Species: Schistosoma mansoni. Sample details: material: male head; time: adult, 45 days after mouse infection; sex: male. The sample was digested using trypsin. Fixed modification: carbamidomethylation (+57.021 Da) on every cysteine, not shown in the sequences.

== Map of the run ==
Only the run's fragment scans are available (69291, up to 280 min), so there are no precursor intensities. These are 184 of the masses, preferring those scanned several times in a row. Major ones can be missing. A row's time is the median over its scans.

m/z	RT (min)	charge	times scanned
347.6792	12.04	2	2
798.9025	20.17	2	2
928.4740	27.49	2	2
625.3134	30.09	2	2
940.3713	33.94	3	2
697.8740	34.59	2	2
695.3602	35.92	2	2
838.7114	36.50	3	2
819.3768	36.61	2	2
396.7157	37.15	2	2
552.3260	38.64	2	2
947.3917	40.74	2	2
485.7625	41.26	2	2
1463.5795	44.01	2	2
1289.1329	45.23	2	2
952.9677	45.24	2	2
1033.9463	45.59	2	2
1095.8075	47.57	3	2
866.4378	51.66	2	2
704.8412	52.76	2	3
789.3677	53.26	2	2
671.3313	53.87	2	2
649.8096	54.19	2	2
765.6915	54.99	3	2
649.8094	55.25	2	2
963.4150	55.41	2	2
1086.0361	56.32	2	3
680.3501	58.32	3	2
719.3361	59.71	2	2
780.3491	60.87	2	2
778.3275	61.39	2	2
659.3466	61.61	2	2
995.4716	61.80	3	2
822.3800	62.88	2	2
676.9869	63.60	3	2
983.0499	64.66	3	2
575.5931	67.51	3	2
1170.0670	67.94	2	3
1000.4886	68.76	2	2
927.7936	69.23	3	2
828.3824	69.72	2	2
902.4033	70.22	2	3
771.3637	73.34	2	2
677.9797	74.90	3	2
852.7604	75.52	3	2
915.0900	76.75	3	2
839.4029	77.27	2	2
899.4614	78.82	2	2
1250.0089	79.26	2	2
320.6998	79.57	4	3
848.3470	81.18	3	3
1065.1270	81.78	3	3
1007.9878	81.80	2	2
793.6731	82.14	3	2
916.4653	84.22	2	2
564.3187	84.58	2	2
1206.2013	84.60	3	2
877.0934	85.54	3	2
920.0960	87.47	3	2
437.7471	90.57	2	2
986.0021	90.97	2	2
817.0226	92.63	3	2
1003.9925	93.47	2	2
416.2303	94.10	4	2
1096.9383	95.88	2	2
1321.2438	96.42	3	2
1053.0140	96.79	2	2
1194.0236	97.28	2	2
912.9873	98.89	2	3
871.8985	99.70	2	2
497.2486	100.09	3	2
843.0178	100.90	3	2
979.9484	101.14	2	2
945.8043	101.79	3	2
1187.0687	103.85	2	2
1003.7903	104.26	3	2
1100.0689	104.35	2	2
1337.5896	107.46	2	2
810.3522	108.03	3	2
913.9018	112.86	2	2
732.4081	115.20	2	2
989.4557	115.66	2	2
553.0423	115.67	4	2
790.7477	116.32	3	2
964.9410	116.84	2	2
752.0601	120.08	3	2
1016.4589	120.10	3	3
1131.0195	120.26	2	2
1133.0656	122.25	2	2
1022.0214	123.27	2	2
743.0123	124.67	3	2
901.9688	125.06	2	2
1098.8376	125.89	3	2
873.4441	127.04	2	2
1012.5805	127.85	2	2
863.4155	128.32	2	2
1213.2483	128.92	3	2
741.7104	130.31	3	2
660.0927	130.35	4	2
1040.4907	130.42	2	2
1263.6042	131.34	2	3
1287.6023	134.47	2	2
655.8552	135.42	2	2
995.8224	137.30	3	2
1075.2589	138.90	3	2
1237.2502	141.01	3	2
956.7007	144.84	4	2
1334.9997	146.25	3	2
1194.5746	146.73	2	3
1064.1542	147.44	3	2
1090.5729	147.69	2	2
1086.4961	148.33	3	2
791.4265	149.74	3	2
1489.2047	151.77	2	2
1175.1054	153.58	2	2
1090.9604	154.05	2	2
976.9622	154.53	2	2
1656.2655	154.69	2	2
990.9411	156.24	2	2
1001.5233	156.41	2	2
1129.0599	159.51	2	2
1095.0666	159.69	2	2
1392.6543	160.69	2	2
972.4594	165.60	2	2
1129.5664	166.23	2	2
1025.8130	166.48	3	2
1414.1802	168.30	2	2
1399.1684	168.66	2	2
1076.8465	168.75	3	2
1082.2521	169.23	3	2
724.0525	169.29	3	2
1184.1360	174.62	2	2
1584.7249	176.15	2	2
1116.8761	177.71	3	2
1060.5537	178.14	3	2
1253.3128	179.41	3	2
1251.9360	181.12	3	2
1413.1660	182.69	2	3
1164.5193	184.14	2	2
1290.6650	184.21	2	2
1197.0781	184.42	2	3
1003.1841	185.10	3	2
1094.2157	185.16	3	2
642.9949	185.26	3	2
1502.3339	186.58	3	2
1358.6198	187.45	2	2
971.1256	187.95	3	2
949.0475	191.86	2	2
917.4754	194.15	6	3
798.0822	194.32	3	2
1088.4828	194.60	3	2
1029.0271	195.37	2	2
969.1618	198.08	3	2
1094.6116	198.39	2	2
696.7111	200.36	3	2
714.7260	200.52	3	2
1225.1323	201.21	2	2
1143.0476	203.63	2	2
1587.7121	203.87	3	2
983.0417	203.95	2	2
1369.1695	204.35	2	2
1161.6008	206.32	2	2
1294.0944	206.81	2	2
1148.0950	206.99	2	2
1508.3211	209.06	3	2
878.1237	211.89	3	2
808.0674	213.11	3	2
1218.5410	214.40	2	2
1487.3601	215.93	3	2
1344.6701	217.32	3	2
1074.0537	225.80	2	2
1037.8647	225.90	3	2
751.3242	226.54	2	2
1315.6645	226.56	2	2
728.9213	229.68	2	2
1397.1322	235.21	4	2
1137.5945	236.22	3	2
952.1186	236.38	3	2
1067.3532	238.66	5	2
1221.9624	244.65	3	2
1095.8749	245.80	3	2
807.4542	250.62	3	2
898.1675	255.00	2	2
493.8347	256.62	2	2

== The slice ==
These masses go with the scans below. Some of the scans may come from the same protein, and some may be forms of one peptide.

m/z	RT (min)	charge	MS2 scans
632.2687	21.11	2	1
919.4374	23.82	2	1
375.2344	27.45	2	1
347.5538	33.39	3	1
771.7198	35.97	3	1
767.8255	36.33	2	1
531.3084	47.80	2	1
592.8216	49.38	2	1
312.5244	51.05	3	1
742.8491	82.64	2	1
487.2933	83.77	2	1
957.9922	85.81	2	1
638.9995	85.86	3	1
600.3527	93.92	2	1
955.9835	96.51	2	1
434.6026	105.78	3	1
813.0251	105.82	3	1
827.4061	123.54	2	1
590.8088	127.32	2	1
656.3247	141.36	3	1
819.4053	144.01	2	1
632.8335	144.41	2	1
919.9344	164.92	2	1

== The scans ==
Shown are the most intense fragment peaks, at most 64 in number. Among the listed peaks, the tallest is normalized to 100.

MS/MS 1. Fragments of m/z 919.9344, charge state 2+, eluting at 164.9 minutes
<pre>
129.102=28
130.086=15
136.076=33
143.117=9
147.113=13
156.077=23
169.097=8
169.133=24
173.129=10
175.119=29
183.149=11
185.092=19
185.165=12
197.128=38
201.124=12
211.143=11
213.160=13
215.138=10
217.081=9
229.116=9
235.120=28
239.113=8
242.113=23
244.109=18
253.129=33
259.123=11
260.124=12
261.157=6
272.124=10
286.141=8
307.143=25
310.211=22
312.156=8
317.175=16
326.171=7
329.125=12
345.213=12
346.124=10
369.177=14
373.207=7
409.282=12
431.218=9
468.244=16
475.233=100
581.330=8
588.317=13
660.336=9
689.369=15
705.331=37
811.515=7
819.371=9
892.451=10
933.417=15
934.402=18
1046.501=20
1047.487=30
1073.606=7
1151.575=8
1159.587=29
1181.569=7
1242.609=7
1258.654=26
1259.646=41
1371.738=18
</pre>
Peaks accounted for:
m/z 147.113: y1
m/z 307.143: y2
m/z 475.233: y4
m/z 588.317: y5
m/z 689.369: y6
m/z 1151.575: y10
m/z 244.109: b2
m/z 129.102: y1-H2O
m/z 130.086: y1-NH3
m/z 286.141: int(EVG)
m/z 329.125: int(PAC)
m/z 346.124: int(TDE)
m/z 136.076: immonium Y
Call: GWTDEVGEYLTLPACK (90%)
From: acid phosphatase (G4VLJ3)

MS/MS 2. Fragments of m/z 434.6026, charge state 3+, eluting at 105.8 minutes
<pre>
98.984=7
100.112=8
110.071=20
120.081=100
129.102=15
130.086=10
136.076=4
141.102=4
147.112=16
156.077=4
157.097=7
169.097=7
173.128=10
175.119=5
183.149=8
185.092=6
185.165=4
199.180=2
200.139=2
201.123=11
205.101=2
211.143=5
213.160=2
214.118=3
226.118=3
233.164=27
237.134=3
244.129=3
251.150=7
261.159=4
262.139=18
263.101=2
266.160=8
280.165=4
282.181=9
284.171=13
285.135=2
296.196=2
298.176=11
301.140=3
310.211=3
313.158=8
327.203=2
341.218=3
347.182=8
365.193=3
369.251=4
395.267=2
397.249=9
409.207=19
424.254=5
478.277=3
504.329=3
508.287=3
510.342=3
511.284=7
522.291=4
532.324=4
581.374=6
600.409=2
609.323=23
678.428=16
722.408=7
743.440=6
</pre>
Peaks accounted for:
m/z 147.112: y1
m/z 284.171: y2
m/z 510.342: y4
m/z 581.374: y5
m/z 678.428: y6
m/z 185.092: b2
m/z 298.176: b3
m/z 397.249: b4
m/z 511.284: b5
m/z 129.102: y1-H2O
m/z 130.086: y1-NH3
m/z 266.160: y2-H2O
m/z 280.165: b3-H2O
m/z 157.097: a2
m/z 369.251: a4
m/z 282.181: int(IPA)
m/z 310.211: int(PIV)
m/z 327.203: int(IVN)
m/z 395.267: int(IPAI)
m/z 424.254: int(PIVN)
m/z 532.324: int(PAILH)
m/z 110.071: immonium H
Call: SPIVNIPAILHK (99%)
From: acid phosphatase (G4VLJ3)

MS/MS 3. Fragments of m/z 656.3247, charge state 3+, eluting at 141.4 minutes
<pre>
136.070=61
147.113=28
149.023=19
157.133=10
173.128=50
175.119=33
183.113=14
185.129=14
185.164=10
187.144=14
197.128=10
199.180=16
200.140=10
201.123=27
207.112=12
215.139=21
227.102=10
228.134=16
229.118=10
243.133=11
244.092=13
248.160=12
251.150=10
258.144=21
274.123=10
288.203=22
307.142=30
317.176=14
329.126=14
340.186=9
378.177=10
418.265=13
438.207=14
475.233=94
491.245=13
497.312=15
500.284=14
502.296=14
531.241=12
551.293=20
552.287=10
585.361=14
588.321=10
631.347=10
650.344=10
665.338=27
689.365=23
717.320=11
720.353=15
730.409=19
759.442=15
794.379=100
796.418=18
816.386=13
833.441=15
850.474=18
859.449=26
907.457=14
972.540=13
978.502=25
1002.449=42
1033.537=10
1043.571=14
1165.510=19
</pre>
Relative to scan 1, this peptide measures about 128.10 Da heavier. Shared peaks include that scan's y1, y2, y4, y5 and y6.
Peaks accounted for:
m/z 147.113: y1
m/z 307.142: y2
m/z 378.177: y3
m/z 475.233: y4
m/z 588.321: y5
m/z 689.365: y6
m/z 717.320: b6
m/z 816.386: b7
m/z 1002.449: b9
m/z 1165.510: b10
m/z 329.126: int(PAC)
Call: KGWTDEVGEYLTLPACK (99%)
From: acid phosphatase (G4VLJ3)

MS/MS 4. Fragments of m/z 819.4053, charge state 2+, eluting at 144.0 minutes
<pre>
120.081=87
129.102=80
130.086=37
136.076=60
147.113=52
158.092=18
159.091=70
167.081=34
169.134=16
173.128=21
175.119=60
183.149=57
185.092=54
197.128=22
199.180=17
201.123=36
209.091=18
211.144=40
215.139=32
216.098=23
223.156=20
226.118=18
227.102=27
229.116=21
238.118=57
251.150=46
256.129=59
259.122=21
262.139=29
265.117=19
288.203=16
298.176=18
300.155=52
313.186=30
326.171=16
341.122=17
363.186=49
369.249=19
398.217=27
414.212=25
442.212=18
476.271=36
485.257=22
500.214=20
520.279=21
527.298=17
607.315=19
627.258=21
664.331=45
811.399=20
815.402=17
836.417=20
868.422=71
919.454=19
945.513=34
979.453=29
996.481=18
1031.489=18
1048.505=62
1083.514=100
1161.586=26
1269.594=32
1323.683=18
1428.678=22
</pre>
Peaks accounted for:
m/z 147.113: y1
m/z 262.139: y2
m/z 363.186: y3
m/z 476.271: y4
m/z 607.315: y5
m/z 664.331: y6
m/z 811.399: y7
m/z 868.422: y8
m/z 996.481: y9
m/z 1083.514: y10
m/z 1269.594: y11
m/z 211.144: b2
m/z 298.176: b3
m/z 1031.489: b10
m/z 129.102: y1-H2O
m/z 130.086: y1-NH3
m/z 979.453: y9-NH3
m/z 183.149: a2
m/z 238.118: int(PSA-H2O)
m/z 256.129: int(PSA)
m/z 120.081: immonium F
m/z 159.091: immonium W
Call: IPSAWSQGFGMLTDK (99%)
From: acid phosphatase (G4VLJ3)

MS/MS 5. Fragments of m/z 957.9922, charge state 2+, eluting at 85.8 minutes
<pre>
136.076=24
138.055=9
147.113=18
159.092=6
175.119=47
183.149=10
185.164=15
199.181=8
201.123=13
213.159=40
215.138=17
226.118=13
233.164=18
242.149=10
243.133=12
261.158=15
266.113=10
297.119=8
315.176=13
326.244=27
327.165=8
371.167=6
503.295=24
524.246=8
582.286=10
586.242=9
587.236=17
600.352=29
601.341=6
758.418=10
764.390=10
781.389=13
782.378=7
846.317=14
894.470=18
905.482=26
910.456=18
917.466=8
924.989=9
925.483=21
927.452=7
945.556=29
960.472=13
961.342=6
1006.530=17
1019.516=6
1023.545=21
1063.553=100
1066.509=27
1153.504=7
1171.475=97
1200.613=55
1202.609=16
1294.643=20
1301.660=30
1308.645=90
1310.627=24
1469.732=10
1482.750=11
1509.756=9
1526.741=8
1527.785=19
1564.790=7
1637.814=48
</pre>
Peaks accounted for:
m/z 175.119: y1
m/z 503.295: y4
m/z 600.352: y5
m/z 758.418: y7
m/z 905.482: y8
m/z 1006.530: y9
m/z 1063.553: y10
m/z 1200.613: y11
m/z 1301.660: y12
m/z 1469.732: y14
m/z 261.158: b2
m/z 1509.756: y15-NH3
m/z 1637.814: y16-NH3
m/z 233.164: a2
m/z 226.118: int(GPA)
m/z 327.165: int(TPQ)
Call: FLQGPATHGTFGTPQSLR (99%)
From: Phosphatidylinositol-4,5-bisphosphate 4-phosphatase (A0A3Q0KD87)

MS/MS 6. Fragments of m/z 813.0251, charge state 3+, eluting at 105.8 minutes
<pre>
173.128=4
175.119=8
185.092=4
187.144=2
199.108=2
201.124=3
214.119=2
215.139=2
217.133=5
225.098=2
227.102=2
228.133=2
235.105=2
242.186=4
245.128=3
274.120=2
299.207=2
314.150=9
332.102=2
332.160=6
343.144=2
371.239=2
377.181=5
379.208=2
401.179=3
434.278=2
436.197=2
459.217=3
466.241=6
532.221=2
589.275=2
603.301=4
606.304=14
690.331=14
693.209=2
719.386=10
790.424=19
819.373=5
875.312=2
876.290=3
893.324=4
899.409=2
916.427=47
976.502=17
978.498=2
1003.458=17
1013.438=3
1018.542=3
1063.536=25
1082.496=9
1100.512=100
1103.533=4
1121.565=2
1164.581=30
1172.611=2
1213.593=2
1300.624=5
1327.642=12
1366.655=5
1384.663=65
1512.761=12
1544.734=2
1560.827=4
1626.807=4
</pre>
Peaks accounted for:
m/z 175.119: y1
m/z 379.208: y3
m/z 466.241: y4
m/z 603.301: y5
m/z 690.331: y6
m/z 819.373: y7
m/z 916.427: y8
m/z 1003.458: y9
m/z 1100.512: y10
m/z 1213.593: y11
m/z 1300.624: y12
m/z 1544.734: y14
m/z 201.124: b2
m/z 532.221: b5
m/z 893.324: b8
m/z 899.409: y8-NH3
m/z 1082.496: y10-H2O
m/z 343.144: b3-H2O
m/z 875.312: b8-H2O
m/z 876.290: b8-NH3
m/z 173.128: a2
m/z 185.092: int(SP)
m/z 199.108: int(PE-CO)
m/z 217.133: int(PF-CO)
m/z 225.098: int(SH)
m/z 227.102: int(PE)
m/z 235.105: int(FS)
m/z 245.128: int(PF)
m/z 314.150: int(SPF-H2O)
m/z 332.102: int(CGN)
m/z 332.160: int(SPF)
Call: LSCGNCNSPFSIPSPESHSFGR (99%)
From: Phosphatidylinositol-4,5-bisphosphate 4-phosphatase (A0A3Q0KD87)

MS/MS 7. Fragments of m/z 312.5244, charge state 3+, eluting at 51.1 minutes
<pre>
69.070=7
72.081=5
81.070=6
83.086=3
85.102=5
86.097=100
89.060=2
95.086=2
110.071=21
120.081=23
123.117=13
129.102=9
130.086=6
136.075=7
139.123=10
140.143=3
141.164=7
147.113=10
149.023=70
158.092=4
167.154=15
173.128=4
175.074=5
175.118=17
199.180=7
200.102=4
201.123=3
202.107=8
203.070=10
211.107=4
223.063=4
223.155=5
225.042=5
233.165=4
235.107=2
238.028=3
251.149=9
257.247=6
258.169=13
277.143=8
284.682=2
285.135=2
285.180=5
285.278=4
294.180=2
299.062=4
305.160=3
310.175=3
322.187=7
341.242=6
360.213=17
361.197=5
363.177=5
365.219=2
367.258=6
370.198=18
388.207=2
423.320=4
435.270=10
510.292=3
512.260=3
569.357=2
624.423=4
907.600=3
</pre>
Peaks accounted for:
m/z 175.118: y1
m/z 322.187: y2
m/z 435.270: y3
m/z 251.149: b2
m/z 388.207: b3
m/z 158.092: y1-NH3
m/z 305.160: y2-NH3
m/z 370.198: b3-H2O
m/z 223.155: a2
m/z 360.213: a3
m/z 86.097: immonium L/I
m/z 110.071: immonium H
m/z 120.081: immonium F
Call: HLHILFR (99%)
From: acid phosphatase (G4VLJ3)

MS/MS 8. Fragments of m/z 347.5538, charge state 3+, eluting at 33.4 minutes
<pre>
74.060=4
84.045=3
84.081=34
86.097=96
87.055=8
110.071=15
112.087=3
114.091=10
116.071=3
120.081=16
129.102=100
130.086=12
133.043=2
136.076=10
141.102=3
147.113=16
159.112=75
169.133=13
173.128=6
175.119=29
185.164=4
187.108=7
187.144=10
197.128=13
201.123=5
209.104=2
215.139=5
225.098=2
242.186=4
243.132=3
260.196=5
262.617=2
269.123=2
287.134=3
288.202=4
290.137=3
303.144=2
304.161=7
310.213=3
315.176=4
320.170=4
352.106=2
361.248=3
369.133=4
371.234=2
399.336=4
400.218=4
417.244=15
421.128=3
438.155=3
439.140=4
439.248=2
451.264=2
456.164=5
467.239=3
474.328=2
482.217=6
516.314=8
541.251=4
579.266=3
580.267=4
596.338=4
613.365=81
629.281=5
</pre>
Peaks accounted for:
m/z 175.119: y1
m/z 304.161: y2
m/z 417.244: y3
m/z 516.314: y4
m/z 613.365: y5
m/z 371.234: y6++
m/z 187.108: b2
m/z 287.134: y2-NH3
m/z 400.218: y3-NH3
m/z 596.338: y5-NH3
m/z 159.112: a2
m/z 169.133: int(PV-CO)
m/z 197.128: int(PV)
m/z 215.139: int(IE-CO)
m/z 242.186: int(IK)
m/z 243.132: int(IE)
m/z 310.213: int(PVI)
m/z 84.045: immonium E-H2O
m/z 84.081: immonium K-NH3
m/z 86.097: immonium L/I
m/z 112.087: immonium R-NH3
Call: SVIKPVIER (99%)
From: Phosphatidylinositol-4,5-bisphosphate 4-phosphatase (A0A3Q0KD87)

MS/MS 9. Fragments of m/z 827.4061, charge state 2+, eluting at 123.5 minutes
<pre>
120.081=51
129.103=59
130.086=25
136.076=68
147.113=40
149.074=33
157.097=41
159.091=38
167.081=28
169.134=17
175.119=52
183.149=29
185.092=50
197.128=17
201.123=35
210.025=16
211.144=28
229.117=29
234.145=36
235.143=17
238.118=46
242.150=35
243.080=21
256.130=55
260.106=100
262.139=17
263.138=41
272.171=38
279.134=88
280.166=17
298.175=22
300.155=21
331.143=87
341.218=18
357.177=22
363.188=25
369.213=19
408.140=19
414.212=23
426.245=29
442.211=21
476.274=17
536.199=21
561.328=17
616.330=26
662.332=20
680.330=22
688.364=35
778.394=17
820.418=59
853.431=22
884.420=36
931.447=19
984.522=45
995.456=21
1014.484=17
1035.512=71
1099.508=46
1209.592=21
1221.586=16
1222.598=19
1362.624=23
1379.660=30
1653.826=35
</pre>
Relative to scan 4, the neutral mass is about 16.00 Da heavier. Shared peaks include scan 4's b2, b3, y1, y2, y3 and y4. Moved by the same mass: scan 4's y6 to 680.330, y8 to 884.420, y10 to 1099.508.
Peaks accounted for:
m/z 147.113: y1
m/z 262.139: y2
m/z 363.188: y3
m/z 476.274: y4
m/z 680.330: y6
m/z 884.420: y8
m/z 1099.508: y10
m/z 211.144: b2
m/z 298.175: b3
m/z 369.213: b4
m/z 129.103: y1-H2O
m/z 130.086: y1-NH3
m/z 616.330: y6-CH4SO
m/z 820.418: y8-CH4SO
m/z 995.456: y9-NH3
m/z 1035.512: y10-CH4SO
m/z 1221.586: y11-CH4SO
m/z 1379.660: y13-CH4SO
m/z 280.166: b3-H2O
m/z 183.149: a2
m/z 341.218: a4
m/z 238.118: int(PSA-H2O)
m/z 256.130: int(PSA)
m/z 442.211: int(PSAW)
m/z 120.081: immonium F
m/z 159.091: immonium W
m/z 1222.598: y11-CH4SO isotope
Call: IPSAWSQGFGM[Oxidation]LTDK (90%)
From: acid phosphatase (G4VLJ3)

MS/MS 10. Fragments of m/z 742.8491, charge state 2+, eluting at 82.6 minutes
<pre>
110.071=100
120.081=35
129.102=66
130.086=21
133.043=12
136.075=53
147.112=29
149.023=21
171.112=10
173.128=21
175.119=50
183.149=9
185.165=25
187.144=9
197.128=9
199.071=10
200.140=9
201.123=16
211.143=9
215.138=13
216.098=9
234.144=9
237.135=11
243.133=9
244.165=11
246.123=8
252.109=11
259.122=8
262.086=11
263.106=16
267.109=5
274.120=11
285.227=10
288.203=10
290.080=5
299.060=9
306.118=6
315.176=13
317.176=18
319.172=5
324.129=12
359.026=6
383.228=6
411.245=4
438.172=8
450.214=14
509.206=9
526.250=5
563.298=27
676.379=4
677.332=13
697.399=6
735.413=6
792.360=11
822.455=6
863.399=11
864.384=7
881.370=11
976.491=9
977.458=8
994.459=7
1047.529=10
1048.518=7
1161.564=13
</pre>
Peaks accounted for:
m/z 175.119: y1
m/z 677.332: y6
m/z 792.360: y7
m/z 863.399: y8
m/z 976.491: y9
m/z 1047.529: y10
m/z 1161.564: y11
m/z 324.129: b3
m/z 438.172: b4
m/z 509.206: b5
m/z 306.118: b3-H2O
m/z 110.071: immonium H
Call: DAHNALADMIGSNR (99%)
From: Eukaryotic translation initiation factor 3 subunit C (G4LYI7)

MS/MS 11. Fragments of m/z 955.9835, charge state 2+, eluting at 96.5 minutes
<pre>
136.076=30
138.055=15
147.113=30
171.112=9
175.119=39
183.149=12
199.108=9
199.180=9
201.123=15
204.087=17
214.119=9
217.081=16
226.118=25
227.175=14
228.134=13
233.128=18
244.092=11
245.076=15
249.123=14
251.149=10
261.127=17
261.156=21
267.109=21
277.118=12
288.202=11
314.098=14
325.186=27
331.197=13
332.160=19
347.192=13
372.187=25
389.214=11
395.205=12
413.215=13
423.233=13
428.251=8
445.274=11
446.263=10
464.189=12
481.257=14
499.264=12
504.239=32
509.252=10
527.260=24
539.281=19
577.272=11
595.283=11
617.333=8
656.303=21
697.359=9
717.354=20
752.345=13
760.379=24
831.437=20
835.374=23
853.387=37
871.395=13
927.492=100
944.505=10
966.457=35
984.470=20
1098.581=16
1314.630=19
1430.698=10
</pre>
Peaks accounted for:
m/z 147.113: y1
m/z 261.156: y2
m/z 389.214: y3
m/z 504.239: y4
m/z 717.354: y6
m/z 927.492: y8
m/z 277.118: b2
m/z 527.260: b4
m/z 656.303: b5
m/z 871.395: b7
m/z 984.470: b8
m/z 372.187: b3-H2O
m/z 509.252: b4-H2O
m/z 853.387: b7-H2O
m/z 966.457: b8-H2O
m/z 249.123: a2
m/z 499.264: a4
m/z 325.186: int(PIN)
m/z 539.281: int(PINVD)
Call: EFLHENTIPINVDQNK (99%)
From: SHSP domain-containing protein (A0A3Q0KMT1)
Apparently also in the isolation window: DESSPYAAM[Oxidation]LAAQDVAEK (2+), giving b2 245.076, y3 347.192, y4 446.263, y7 760.379, y9 944.505

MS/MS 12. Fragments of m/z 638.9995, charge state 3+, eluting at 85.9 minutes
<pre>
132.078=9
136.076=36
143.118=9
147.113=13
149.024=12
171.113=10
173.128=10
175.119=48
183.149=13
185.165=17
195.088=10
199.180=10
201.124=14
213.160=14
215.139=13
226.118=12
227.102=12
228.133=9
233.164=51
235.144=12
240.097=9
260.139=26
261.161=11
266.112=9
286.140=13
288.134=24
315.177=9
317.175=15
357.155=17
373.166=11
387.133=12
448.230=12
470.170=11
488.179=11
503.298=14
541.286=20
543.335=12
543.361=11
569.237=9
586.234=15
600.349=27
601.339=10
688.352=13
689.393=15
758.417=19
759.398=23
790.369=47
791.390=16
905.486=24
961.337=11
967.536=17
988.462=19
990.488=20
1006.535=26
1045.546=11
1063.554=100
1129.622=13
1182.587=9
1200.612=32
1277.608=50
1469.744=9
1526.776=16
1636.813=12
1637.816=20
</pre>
Same neutral mass as scan 5, at another charge and at about the same time. Shared peaks include that scan's y4, y5, y7, y8, y9, y10, y11 and y14.
Peaks accounted for:
m/z 175.119: y1
m/z 503.298: y4
m/z 600.349: y5
m/z 758.417: y7
m/z 905.486: y8
m/z 1006.535: y9
m/z 1063.554: y10
m/z 1200.612: y11
m/z 1469.744: y14
m/z 1526.776: y15
m/z 261.161: b2
m/z 1045.546: y10-H2O
m/z 1182.587: y11-H2O
m/z 1636.813: y16-H2O
m/z 1637.816: y16-NH3
m/z 233.164: a2
m/z 226.118: int(GPA)
Call: FLQGPATHGTFGTPQSLR (99%)
From: Phosphatidylinositol-4,5-bisphosphate 4-phosphatase (A0A3Q0KD87)

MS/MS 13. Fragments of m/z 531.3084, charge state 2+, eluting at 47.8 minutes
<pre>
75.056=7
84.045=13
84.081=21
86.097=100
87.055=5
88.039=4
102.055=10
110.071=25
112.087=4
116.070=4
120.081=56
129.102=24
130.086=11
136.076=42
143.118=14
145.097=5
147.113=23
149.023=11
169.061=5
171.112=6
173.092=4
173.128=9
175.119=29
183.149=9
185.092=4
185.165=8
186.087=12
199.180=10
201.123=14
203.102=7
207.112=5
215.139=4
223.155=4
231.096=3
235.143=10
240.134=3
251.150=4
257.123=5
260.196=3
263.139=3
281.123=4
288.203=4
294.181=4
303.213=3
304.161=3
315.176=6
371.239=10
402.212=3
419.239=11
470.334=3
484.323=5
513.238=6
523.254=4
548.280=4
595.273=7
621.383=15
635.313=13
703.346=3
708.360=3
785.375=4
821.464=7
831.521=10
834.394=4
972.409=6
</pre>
Peaks accounted for:
m/z 175.119: y1
m/z 371.239: y3
m/z 484.323: y4
m/z 621.383: y5
m/z 831.521: y7
m/z 231.096: b2
m/z 203.102: a2
m/z 84.045: immonium E-H2O
m/z 86.097: immonium L/I
m/z 102.055: immonium E
m/z 110.071: immonium H
m/z 112.087: immonium R-NH3
Call: TEPIHIPVR (99%)
From: SHSP domain-containing protein (A0A3Q0KMT1)

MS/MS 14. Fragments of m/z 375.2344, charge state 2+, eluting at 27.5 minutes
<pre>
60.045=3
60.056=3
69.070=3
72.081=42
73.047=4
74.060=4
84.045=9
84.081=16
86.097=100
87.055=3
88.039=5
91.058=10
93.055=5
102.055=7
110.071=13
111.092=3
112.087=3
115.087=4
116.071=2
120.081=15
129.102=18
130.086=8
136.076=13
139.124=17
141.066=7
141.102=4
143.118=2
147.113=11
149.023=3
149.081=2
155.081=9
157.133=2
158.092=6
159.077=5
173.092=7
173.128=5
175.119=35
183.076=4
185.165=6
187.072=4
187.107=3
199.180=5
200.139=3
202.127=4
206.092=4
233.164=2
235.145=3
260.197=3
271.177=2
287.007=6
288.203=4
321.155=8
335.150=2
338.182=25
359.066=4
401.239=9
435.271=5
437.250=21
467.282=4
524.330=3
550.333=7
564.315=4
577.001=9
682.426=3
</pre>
Peaks accounted for: -
Call: none found

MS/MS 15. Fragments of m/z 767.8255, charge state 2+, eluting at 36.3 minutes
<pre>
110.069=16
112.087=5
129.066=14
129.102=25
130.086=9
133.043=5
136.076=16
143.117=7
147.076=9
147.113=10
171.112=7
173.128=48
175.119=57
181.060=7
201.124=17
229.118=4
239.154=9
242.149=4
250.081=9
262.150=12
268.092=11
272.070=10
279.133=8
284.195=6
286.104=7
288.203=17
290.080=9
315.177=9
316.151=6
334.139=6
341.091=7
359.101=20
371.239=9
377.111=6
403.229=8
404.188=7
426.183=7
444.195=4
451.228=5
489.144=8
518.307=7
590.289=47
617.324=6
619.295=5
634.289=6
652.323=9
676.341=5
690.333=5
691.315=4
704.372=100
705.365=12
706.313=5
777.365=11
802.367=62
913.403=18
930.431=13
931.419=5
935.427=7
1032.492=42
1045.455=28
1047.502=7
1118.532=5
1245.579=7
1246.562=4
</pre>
Peaks accounted for:
m/z 175.119: y1
m/z 404.188: y3
m/z 590.289: y5
m/z 802.367: y7
m/z 930.431: y8
m/z 1045.455: y9
m/z 1245.579: y11
m/z 290.080: b2
m/z 377.111: b3
m/z 913.403: y8-NH3
m/z 272.070: b2-H2O
m/z 359.101: b3-H2O
m/z 316.151: int(SID)
m/z 112.087: immonium R-NH3
m/z 133.043: immonium C(cam)
Call: ECSIDQPDSVNDR (99%)
From: acid phosphatase (G4VLJ3)
Apparently also in the isolation window: DGSDEPGTSACLNGR (2+), giving y5 619.295, y6 690.333, y7 777.365, y10 1032.492

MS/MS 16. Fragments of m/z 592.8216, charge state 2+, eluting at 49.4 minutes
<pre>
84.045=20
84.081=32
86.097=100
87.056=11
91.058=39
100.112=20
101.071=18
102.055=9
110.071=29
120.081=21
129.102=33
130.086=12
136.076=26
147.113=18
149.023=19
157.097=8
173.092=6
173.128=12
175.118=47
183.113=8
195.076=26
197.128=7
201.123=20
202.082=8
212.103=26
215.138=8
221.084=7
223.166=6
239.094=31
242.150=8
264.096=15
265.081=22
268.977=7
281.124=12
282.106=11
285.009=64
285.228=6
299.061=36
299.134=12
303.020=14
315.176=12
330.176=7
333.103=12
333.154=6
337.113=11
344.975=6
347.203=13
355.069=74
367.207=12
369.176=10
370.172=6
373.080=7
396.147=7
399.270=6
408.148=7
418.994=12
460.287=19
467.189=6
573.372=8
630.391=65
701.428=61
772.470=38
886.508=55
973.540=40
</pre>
Peaks accounted for:
m/z 175.118: y1
m/z 347.203: y3
m/z 460.287: y4
m/z 573.372: y5
m/z 630.391: y6
m/z 701.428: y7
m/z 772.470: y8
m/z 886.508: y9
m/z 973.540: y10
m/z 212.103: b2
m/z 299.134: b3
m/z 330.176: y3-NH3
m/z 195.076: b2-NH3
m/z 281.124: b3-H2O
m/z 282.106: b3-NH3
m/z 396.147: b4-NH3
m/z 467.189: b5-NH3
m/z 87.056: a1
m/z 173.092: int(TA)
m/z 197.128: int(IT-H2O)
m/z 202.082: int(SN)
m/z 215.138: int(IT)
m/z 242.150: int(AGL)
m/z 370.172: int(PSNA)
m/z 86.097: immonium L/I
Call: NPSNAAGLITAR (99%)
From: Phosphatidylinositol-4,5-bisphosphate 4-phosphatase (A0A3Q0KD87)

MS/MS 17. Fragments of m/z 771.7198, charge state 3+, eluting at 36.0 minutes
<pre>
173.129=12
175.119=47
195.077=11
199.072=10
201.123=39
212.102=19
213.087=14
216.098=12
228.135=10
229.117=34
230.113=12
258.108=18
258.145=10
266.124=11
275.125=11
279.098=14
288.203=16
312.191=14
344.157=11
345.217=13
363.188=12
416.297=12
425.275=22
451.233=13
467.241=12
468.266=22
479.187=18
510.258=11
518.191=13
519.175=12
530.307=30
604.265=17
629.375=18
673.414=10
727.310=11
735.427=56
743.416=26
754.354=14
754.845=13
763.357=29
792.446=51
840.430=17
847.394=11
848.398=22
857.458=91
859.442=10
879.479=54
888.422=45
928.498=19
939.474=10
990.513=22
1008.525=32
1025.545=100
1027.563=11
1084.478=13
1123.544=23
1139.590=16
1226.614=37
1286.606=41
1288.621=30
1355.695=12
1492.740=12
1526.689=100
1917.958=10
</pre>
Peaks accounted for:
m/z 175.119: y1
m/z 288.203: y2
m/z 530.307: y4
m/z 629.375: y5
m/z 743.416: y6
m/z 857.458: y7
m/z 928.498: y8
m/z 1025.545: y9
m/z 1139.590: y10
m/z 1226.614: y11
m/z 229.117: b2
m/z 1288.621: b11
m/z 840.430: y7-NH3
m/z 1008.525: y9-NH3
m/z 201.123: a2
m/z 344.157: int(TNQ)
Call: VETNQIHHQSNPANNVQNIR (99%)
From: SHSP domain-containing protein (A0A3Q0KMT1)

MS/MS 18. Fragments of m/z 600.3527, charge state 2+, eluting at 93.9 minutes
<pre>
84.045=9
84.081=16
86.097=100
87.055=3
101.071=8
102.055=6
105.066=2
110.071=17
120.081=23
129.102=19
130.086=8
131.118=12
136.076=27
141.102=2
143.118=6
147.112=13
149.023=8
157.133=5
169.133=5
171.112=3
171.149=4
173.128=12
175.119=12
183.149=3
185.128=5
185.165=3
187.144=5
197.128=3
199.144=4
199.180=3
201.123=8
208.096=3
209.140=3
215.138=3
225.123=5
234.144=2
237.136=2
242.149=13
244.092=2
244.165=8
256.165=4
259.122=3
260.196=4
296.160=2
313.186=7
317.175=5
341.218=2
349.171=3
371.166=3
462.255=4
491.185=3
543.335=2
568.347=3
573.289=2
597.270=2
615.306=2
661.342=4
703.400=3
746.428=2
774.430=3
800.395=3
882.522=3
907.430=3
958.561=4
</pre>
Peaks accounted for:
m/z 147.112: y1
m/z 349.171: y3
m/z 462.255: y4
m/z 703.400: y6
m/z 774.430: y7
m/z 958.561: y9
m/z 242.149: b2
m/z 313.186: b3
m/z 129.102: y1-H2O
m/z 130.086: y1-NH3
m/z 573.289: y5-NH3
m/z 225.123: b2-NH3
m/z 296.160: b3-NH3
m/z 256.165: int(ALA)
m/z 84.045: immonium Q-NH3
m/z 84.081: immonium K-NH3
m/z 86.097: immonium L/I
m/z 101.071: immonium Q
Call: LQALALQLSDK (99%)
From: Eukaryotic translation initiation factor 3 subunit C (G4LYI7)

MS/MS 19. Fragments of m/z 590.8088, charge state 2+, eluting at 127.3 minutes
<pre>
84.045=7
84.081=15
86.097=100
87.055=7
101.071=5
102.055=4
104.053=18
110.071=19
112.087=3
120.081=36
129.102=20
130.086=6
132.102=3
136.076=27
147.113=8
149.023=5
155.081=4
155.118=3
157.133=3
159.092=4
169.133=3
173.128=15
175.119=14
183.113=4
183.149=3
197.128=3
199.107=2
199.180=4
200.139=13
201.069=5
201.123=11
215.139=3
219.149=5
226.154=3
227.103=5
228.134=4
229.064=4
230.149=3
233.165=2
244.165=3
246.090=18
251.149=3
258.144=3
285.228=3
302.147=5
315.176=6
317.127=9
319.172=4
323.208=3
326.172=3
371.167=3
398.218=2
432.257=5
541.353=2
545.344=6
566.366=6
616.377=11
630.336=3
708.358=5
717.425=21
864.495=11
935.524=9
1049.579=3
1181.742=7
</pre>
Peaks accounted for:
m/z 175.119: y1
m/z 319.172: y3
m/z 432.257: y4
m/z 545.344: y5
m/z 616.377: y6
m/z 717.425: y7
m/z 864.495: y8
m/z 935.524: y9
m/z 1049.579: y10
m/z 246.090: b2
m/z 317.127: b3
m/z 302.147: y3-NH3
m/z 229.064: b2-NH3
m/z 173.128: int(LS-CO)
m/z 183.113: int(LS-H2O)
m/z 201.123: int(LS)
m/z 258.144: int(LSG)
m/z 86.097: immonium L/I
m/z 87.055: immonium N
m/z 104.053: immonium M
m/z 112.087: immonium R-NH3
m/z 120.081: immonium F
Call: MNAFTALLSGR (99%)
From: Phosphatidylinositol-4,5-bisphosphate 4-phosphatase (A0A3Q0KD87)

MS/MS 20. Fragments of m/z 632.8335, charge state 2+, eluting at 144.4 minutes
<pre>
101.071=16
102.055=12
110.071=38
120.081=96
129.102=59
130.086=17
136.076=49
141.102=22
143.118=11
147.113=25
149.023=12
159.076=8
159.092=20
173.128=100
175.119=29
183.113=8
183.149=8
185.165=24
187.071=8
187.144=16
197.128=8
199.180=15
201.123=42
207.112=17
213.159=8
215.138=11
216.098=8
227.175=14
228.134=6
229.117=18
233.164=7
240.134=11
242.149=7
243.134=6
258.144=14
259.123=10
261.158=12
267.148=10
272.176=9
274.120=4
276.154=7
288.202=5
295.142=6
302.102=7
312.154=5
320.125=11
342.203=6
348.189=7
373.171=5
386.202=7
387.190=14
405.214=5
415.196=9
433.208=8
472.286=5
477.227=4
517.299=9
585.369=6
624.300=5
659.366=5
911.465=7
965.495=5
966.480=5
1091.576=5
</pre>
Peaks accounted for:
m/z 147.113: y1
m/z 261.158: y2
m/z 348.189: y3
m/z 477.227: y4
m/z 624.300: y5
m/z 965.495: y8
m/z 415.196: b3
m/z 129.102: y1-H2O
m/z 130.086: y1-NH3
m/z 272.176: a2
m/z 342.203: int(DLL)
m/z 102.055: immonium E
m/z 120.081: immonium F
m/z 159.092: immonium W
Call: IWDLLFESNK (99%)
From: Eukaryotic translation initiation factor 3 subunit C (G4LYI7)

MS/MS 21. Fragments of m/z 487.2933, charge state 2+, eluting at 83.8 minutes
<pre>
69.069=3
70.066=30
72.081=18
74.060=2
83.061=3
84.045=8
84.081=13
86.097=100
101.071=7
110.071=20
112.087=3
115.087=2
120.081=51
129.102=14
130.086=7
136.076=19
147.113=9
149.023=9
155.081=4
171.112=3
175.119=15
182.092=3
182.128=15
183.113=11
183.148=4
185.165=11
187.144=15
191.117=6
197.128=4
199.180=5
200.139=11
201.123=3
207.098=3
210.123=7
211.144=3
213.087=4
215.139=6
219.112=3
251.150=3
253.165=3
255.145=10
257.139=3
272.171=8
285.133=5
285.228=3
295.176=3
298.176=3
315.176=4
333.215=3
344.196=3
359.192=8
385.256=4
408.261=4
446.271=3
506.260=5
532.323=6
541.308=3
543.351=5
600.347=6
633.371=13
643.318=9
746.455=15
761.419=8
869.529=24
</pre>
Peaks accounted for:
m/z 175.119: y1
m/z 272.171: y2
m/z 385.256: y3
m/z 532.323: y4
m/z 633.371: y5
m/z 746.455: y6
m/z 255.145: y2-NH3
m/z 210.123: b2-H2O
m/z 101.071: a1
m/z 200.139: a2
m/z 183.148: int(IP-CO)
m/z 187.144: int(IT-CO)
m/z 197.128: int(IT-H2O)
m/z 211.144: int(IP)
m/z 215.139: int(IT)
m/z 70.066: immonium P
m/z 72.081: immonium V
m/z 74.060: immonium T
m/z 84.045: immonium Q-NH3
m/z 86.097: immonium L/I
m/z 112.087: immonium R-NH3
m/z 120.081: immonium F
Call: QVITFIPR (99%)
From: Phosphatidylinositol-4,5-bisphosphate 4-phosphatase (A0A3Q0KD87)

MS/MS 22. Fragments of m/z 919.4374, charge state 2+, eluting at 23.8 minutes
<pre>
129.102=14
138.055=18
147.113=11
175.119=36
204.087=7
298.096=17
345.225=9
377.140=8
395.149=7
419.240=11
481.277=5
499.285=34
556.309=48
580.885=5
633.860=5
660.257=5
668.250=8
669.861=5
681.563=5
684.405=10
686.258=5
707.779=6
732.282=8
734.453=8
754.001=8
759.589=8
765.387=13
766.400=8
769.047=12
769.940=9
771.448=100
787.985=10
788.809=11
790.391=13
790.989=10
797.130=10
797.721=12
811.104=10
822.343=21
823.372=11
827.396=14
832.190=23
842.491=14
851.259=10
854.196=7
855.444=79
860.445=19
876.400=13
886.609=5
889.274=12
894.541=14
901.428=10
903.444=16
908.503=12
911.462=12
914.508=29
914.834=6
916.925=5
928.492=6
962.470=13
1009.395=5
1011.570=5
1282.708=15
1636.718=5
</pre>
Peaks accounted for:
m/z 147.113: y1
m/z 499.285: y5
m/z 556.309: y6
m/z 684.405: y7
m/z 894.541: y9
m/z 1282.708: y13
m/z 790.391: y15++
m/z 395.149: b3
m/z 129.102: y1-H2O
m/z 481.277: y5-H2O
m/z 377.140: b3-H2O
Call: CPHCSEATPIKGPPTGK picked at isotope +1 (99%)
From: Phosphatidylinositol-4,5-bisphosphate 4-phosphatase (A0A3Q0KD87)

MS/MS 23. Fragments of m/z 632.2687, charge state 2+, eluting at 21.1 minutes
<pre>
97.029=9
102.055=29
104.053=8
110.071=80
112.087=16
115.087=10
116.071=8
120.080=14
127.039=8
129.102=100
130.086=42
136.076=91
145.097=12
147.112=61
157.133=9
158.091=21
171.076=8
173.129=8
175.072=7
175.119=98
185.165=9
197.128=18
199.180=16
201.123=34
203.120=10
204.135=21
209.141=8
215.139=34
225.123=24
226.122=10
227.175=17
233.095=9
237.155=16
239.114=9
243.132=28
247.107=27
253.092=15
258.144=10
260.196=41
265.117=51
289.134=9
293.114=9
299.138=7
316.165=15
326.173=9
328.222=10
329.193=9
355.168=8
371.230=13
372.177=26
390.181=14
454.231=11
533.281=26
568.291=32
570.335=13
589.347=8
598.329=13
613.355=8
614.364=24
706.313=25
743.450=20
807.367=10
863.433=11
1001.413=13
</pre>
Peaks accounted for:
m/z 147.112: y1
m/z 204.135: y2
m/z 454.231: y4
m/z 706.313: y6
m/z 807.367: y7
m/z 293.114: b2
m/z 129.102: y1-H2O
m/z 130.086: y1-NH3
m/z 102.055: a1
m/z 265.117: a2
m/z 110.071: immonium H
m/z 136.076: immonium Y
Call: EYYTHDSYGK picked at isotope +1 (99%)
From: SHSP domain-containing protein (A0A3Q0KMT1)

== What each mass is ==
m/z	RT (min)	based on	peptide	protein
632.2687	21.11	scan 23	EYYTHDSYGK picked at isotope +1	SHSP domain-containing protein (A0A3Q0KMT1)
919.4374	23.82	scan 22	CPHCSEATPIKGPPTGK picked at isotope +1	Phosphatidylinositol-4,5-bisphosphate 4-phosphatase (A0A3Q0KD87)
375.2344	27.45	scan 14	unassigned	-
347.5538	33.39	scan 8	SVIKPVIER	Phosphatidylinositol-4,5-bisphosphate 4-phosphatase (A0A3Q0KD87)
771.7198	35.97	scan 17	VETNQIHHQSNPANNVQNIR	SHSP domain-containing protein (A0A3Q0KMT1)
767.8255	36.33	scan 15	ECSIDQPDSVNDR	acid phosphatase (G4VLJ3)
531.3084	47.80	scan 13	TEPIHIPVR	SHSP domain-containing protein (A0A3Q0KMT1)
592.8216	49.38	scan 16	NPSNAAGLITAR	Phosphatidylinositol-4,5-bisphosphate 4-phosphatase (A0A3Q0KD87)
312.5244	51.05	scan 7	HLHILFR	acid phosphatase (G4VLJ3)
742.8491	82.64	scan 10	DAHNALADMIGSNR	Eukaryotic translation initiation factor 3 subunit C (G4LYI7)
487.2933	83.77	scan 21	QVITFIPR	Phosphatidylinositol-4,5-bisphosphate 4-phosphatase (A0A3Q0KD87)
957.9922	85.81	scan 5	FLQGPATHGTFGTPQSLR	Phosphatidylinositol-4,5-bisphosphate 4-phosphatase (A0A3Q0KD87)
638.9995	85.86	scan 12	FLQGPATHGTFGTPQSLR	Phosphatidylinositol-4,5-bisphosphate 4-phosphatase (A0A3Q0KD87)
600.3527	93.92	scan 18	LQALALQLSDK	Eukaryotic translation initiation factor 3 subunit C (G4LYI7)
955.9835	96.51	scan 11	EFLHENTIPINVDQNK	SHSP domain-containing protein (A0A3Q0KMT1)
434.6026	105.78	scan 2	SPIVNIPAILHK	acid phosphatase (G4VLJ3)
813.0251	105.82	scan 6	LSCGNCNSPFSIPSPESHSFGR	Phosphatidylinositol-4,5-bisphosphate 4-phosphatase (A0A3Q0KD87)
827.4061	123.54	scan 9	IPSAWSQGFGM[Oxidation]LTDK	acid phosphatase (G4VLJ3)
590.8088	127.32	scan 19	MNAFTALLSGR	Phosphatidylinositol-4,5-bisphosphate 4-phosphatase (A0A3Q0KD87)
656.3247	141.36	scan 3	KGWTDEVGEYLTLPACK	acid phosphatase (G4VLJ3)
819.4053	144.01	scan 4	IPSAWSQGFGMLTDK	acid phosphatase (G4VLJ3)
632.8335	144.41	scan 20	IWDLLFESNK	Eukaryotic translation initiation factor 3 subunit C (G4LYI7)
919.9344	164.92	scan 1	GWTDEVGEYLTLPACK	acid phosphatase (G4VLJ3)

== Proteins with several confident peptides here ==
- Scans 1, 2, 3, 4, 7, 9 and 15: 6 peptides of acid phosphatase (G4VLJ3). These scans cover residues 48-54, 59-85, 355-371 and 401-413 of its 456 residues.
- Scans 5, 6, 8, 12, 16, 19, 21 and 22: 7 peptides of Phosphatidylinositol-4,5-bisphosphate 4-phosphatase (A0A3Q0KD87). These scans cover residues 17-25, 44-51, 59-75 and 123-185 of its 271 residues.
- Scans 10, 18 and 20: 3 peptides of Eukaryotic translation initiation factor 3 subunit C (G4LYI7). These scans cover residues 591-604, 728-737 and 815-825 of its 869 residues.
- Scans 11, 13, 17 and 23: 4 peptides of SHSP domain-containing protein (A0A3Q0KMT1). These scans cover residues 32-41, 214-242 and 414-429 of its 464 residues.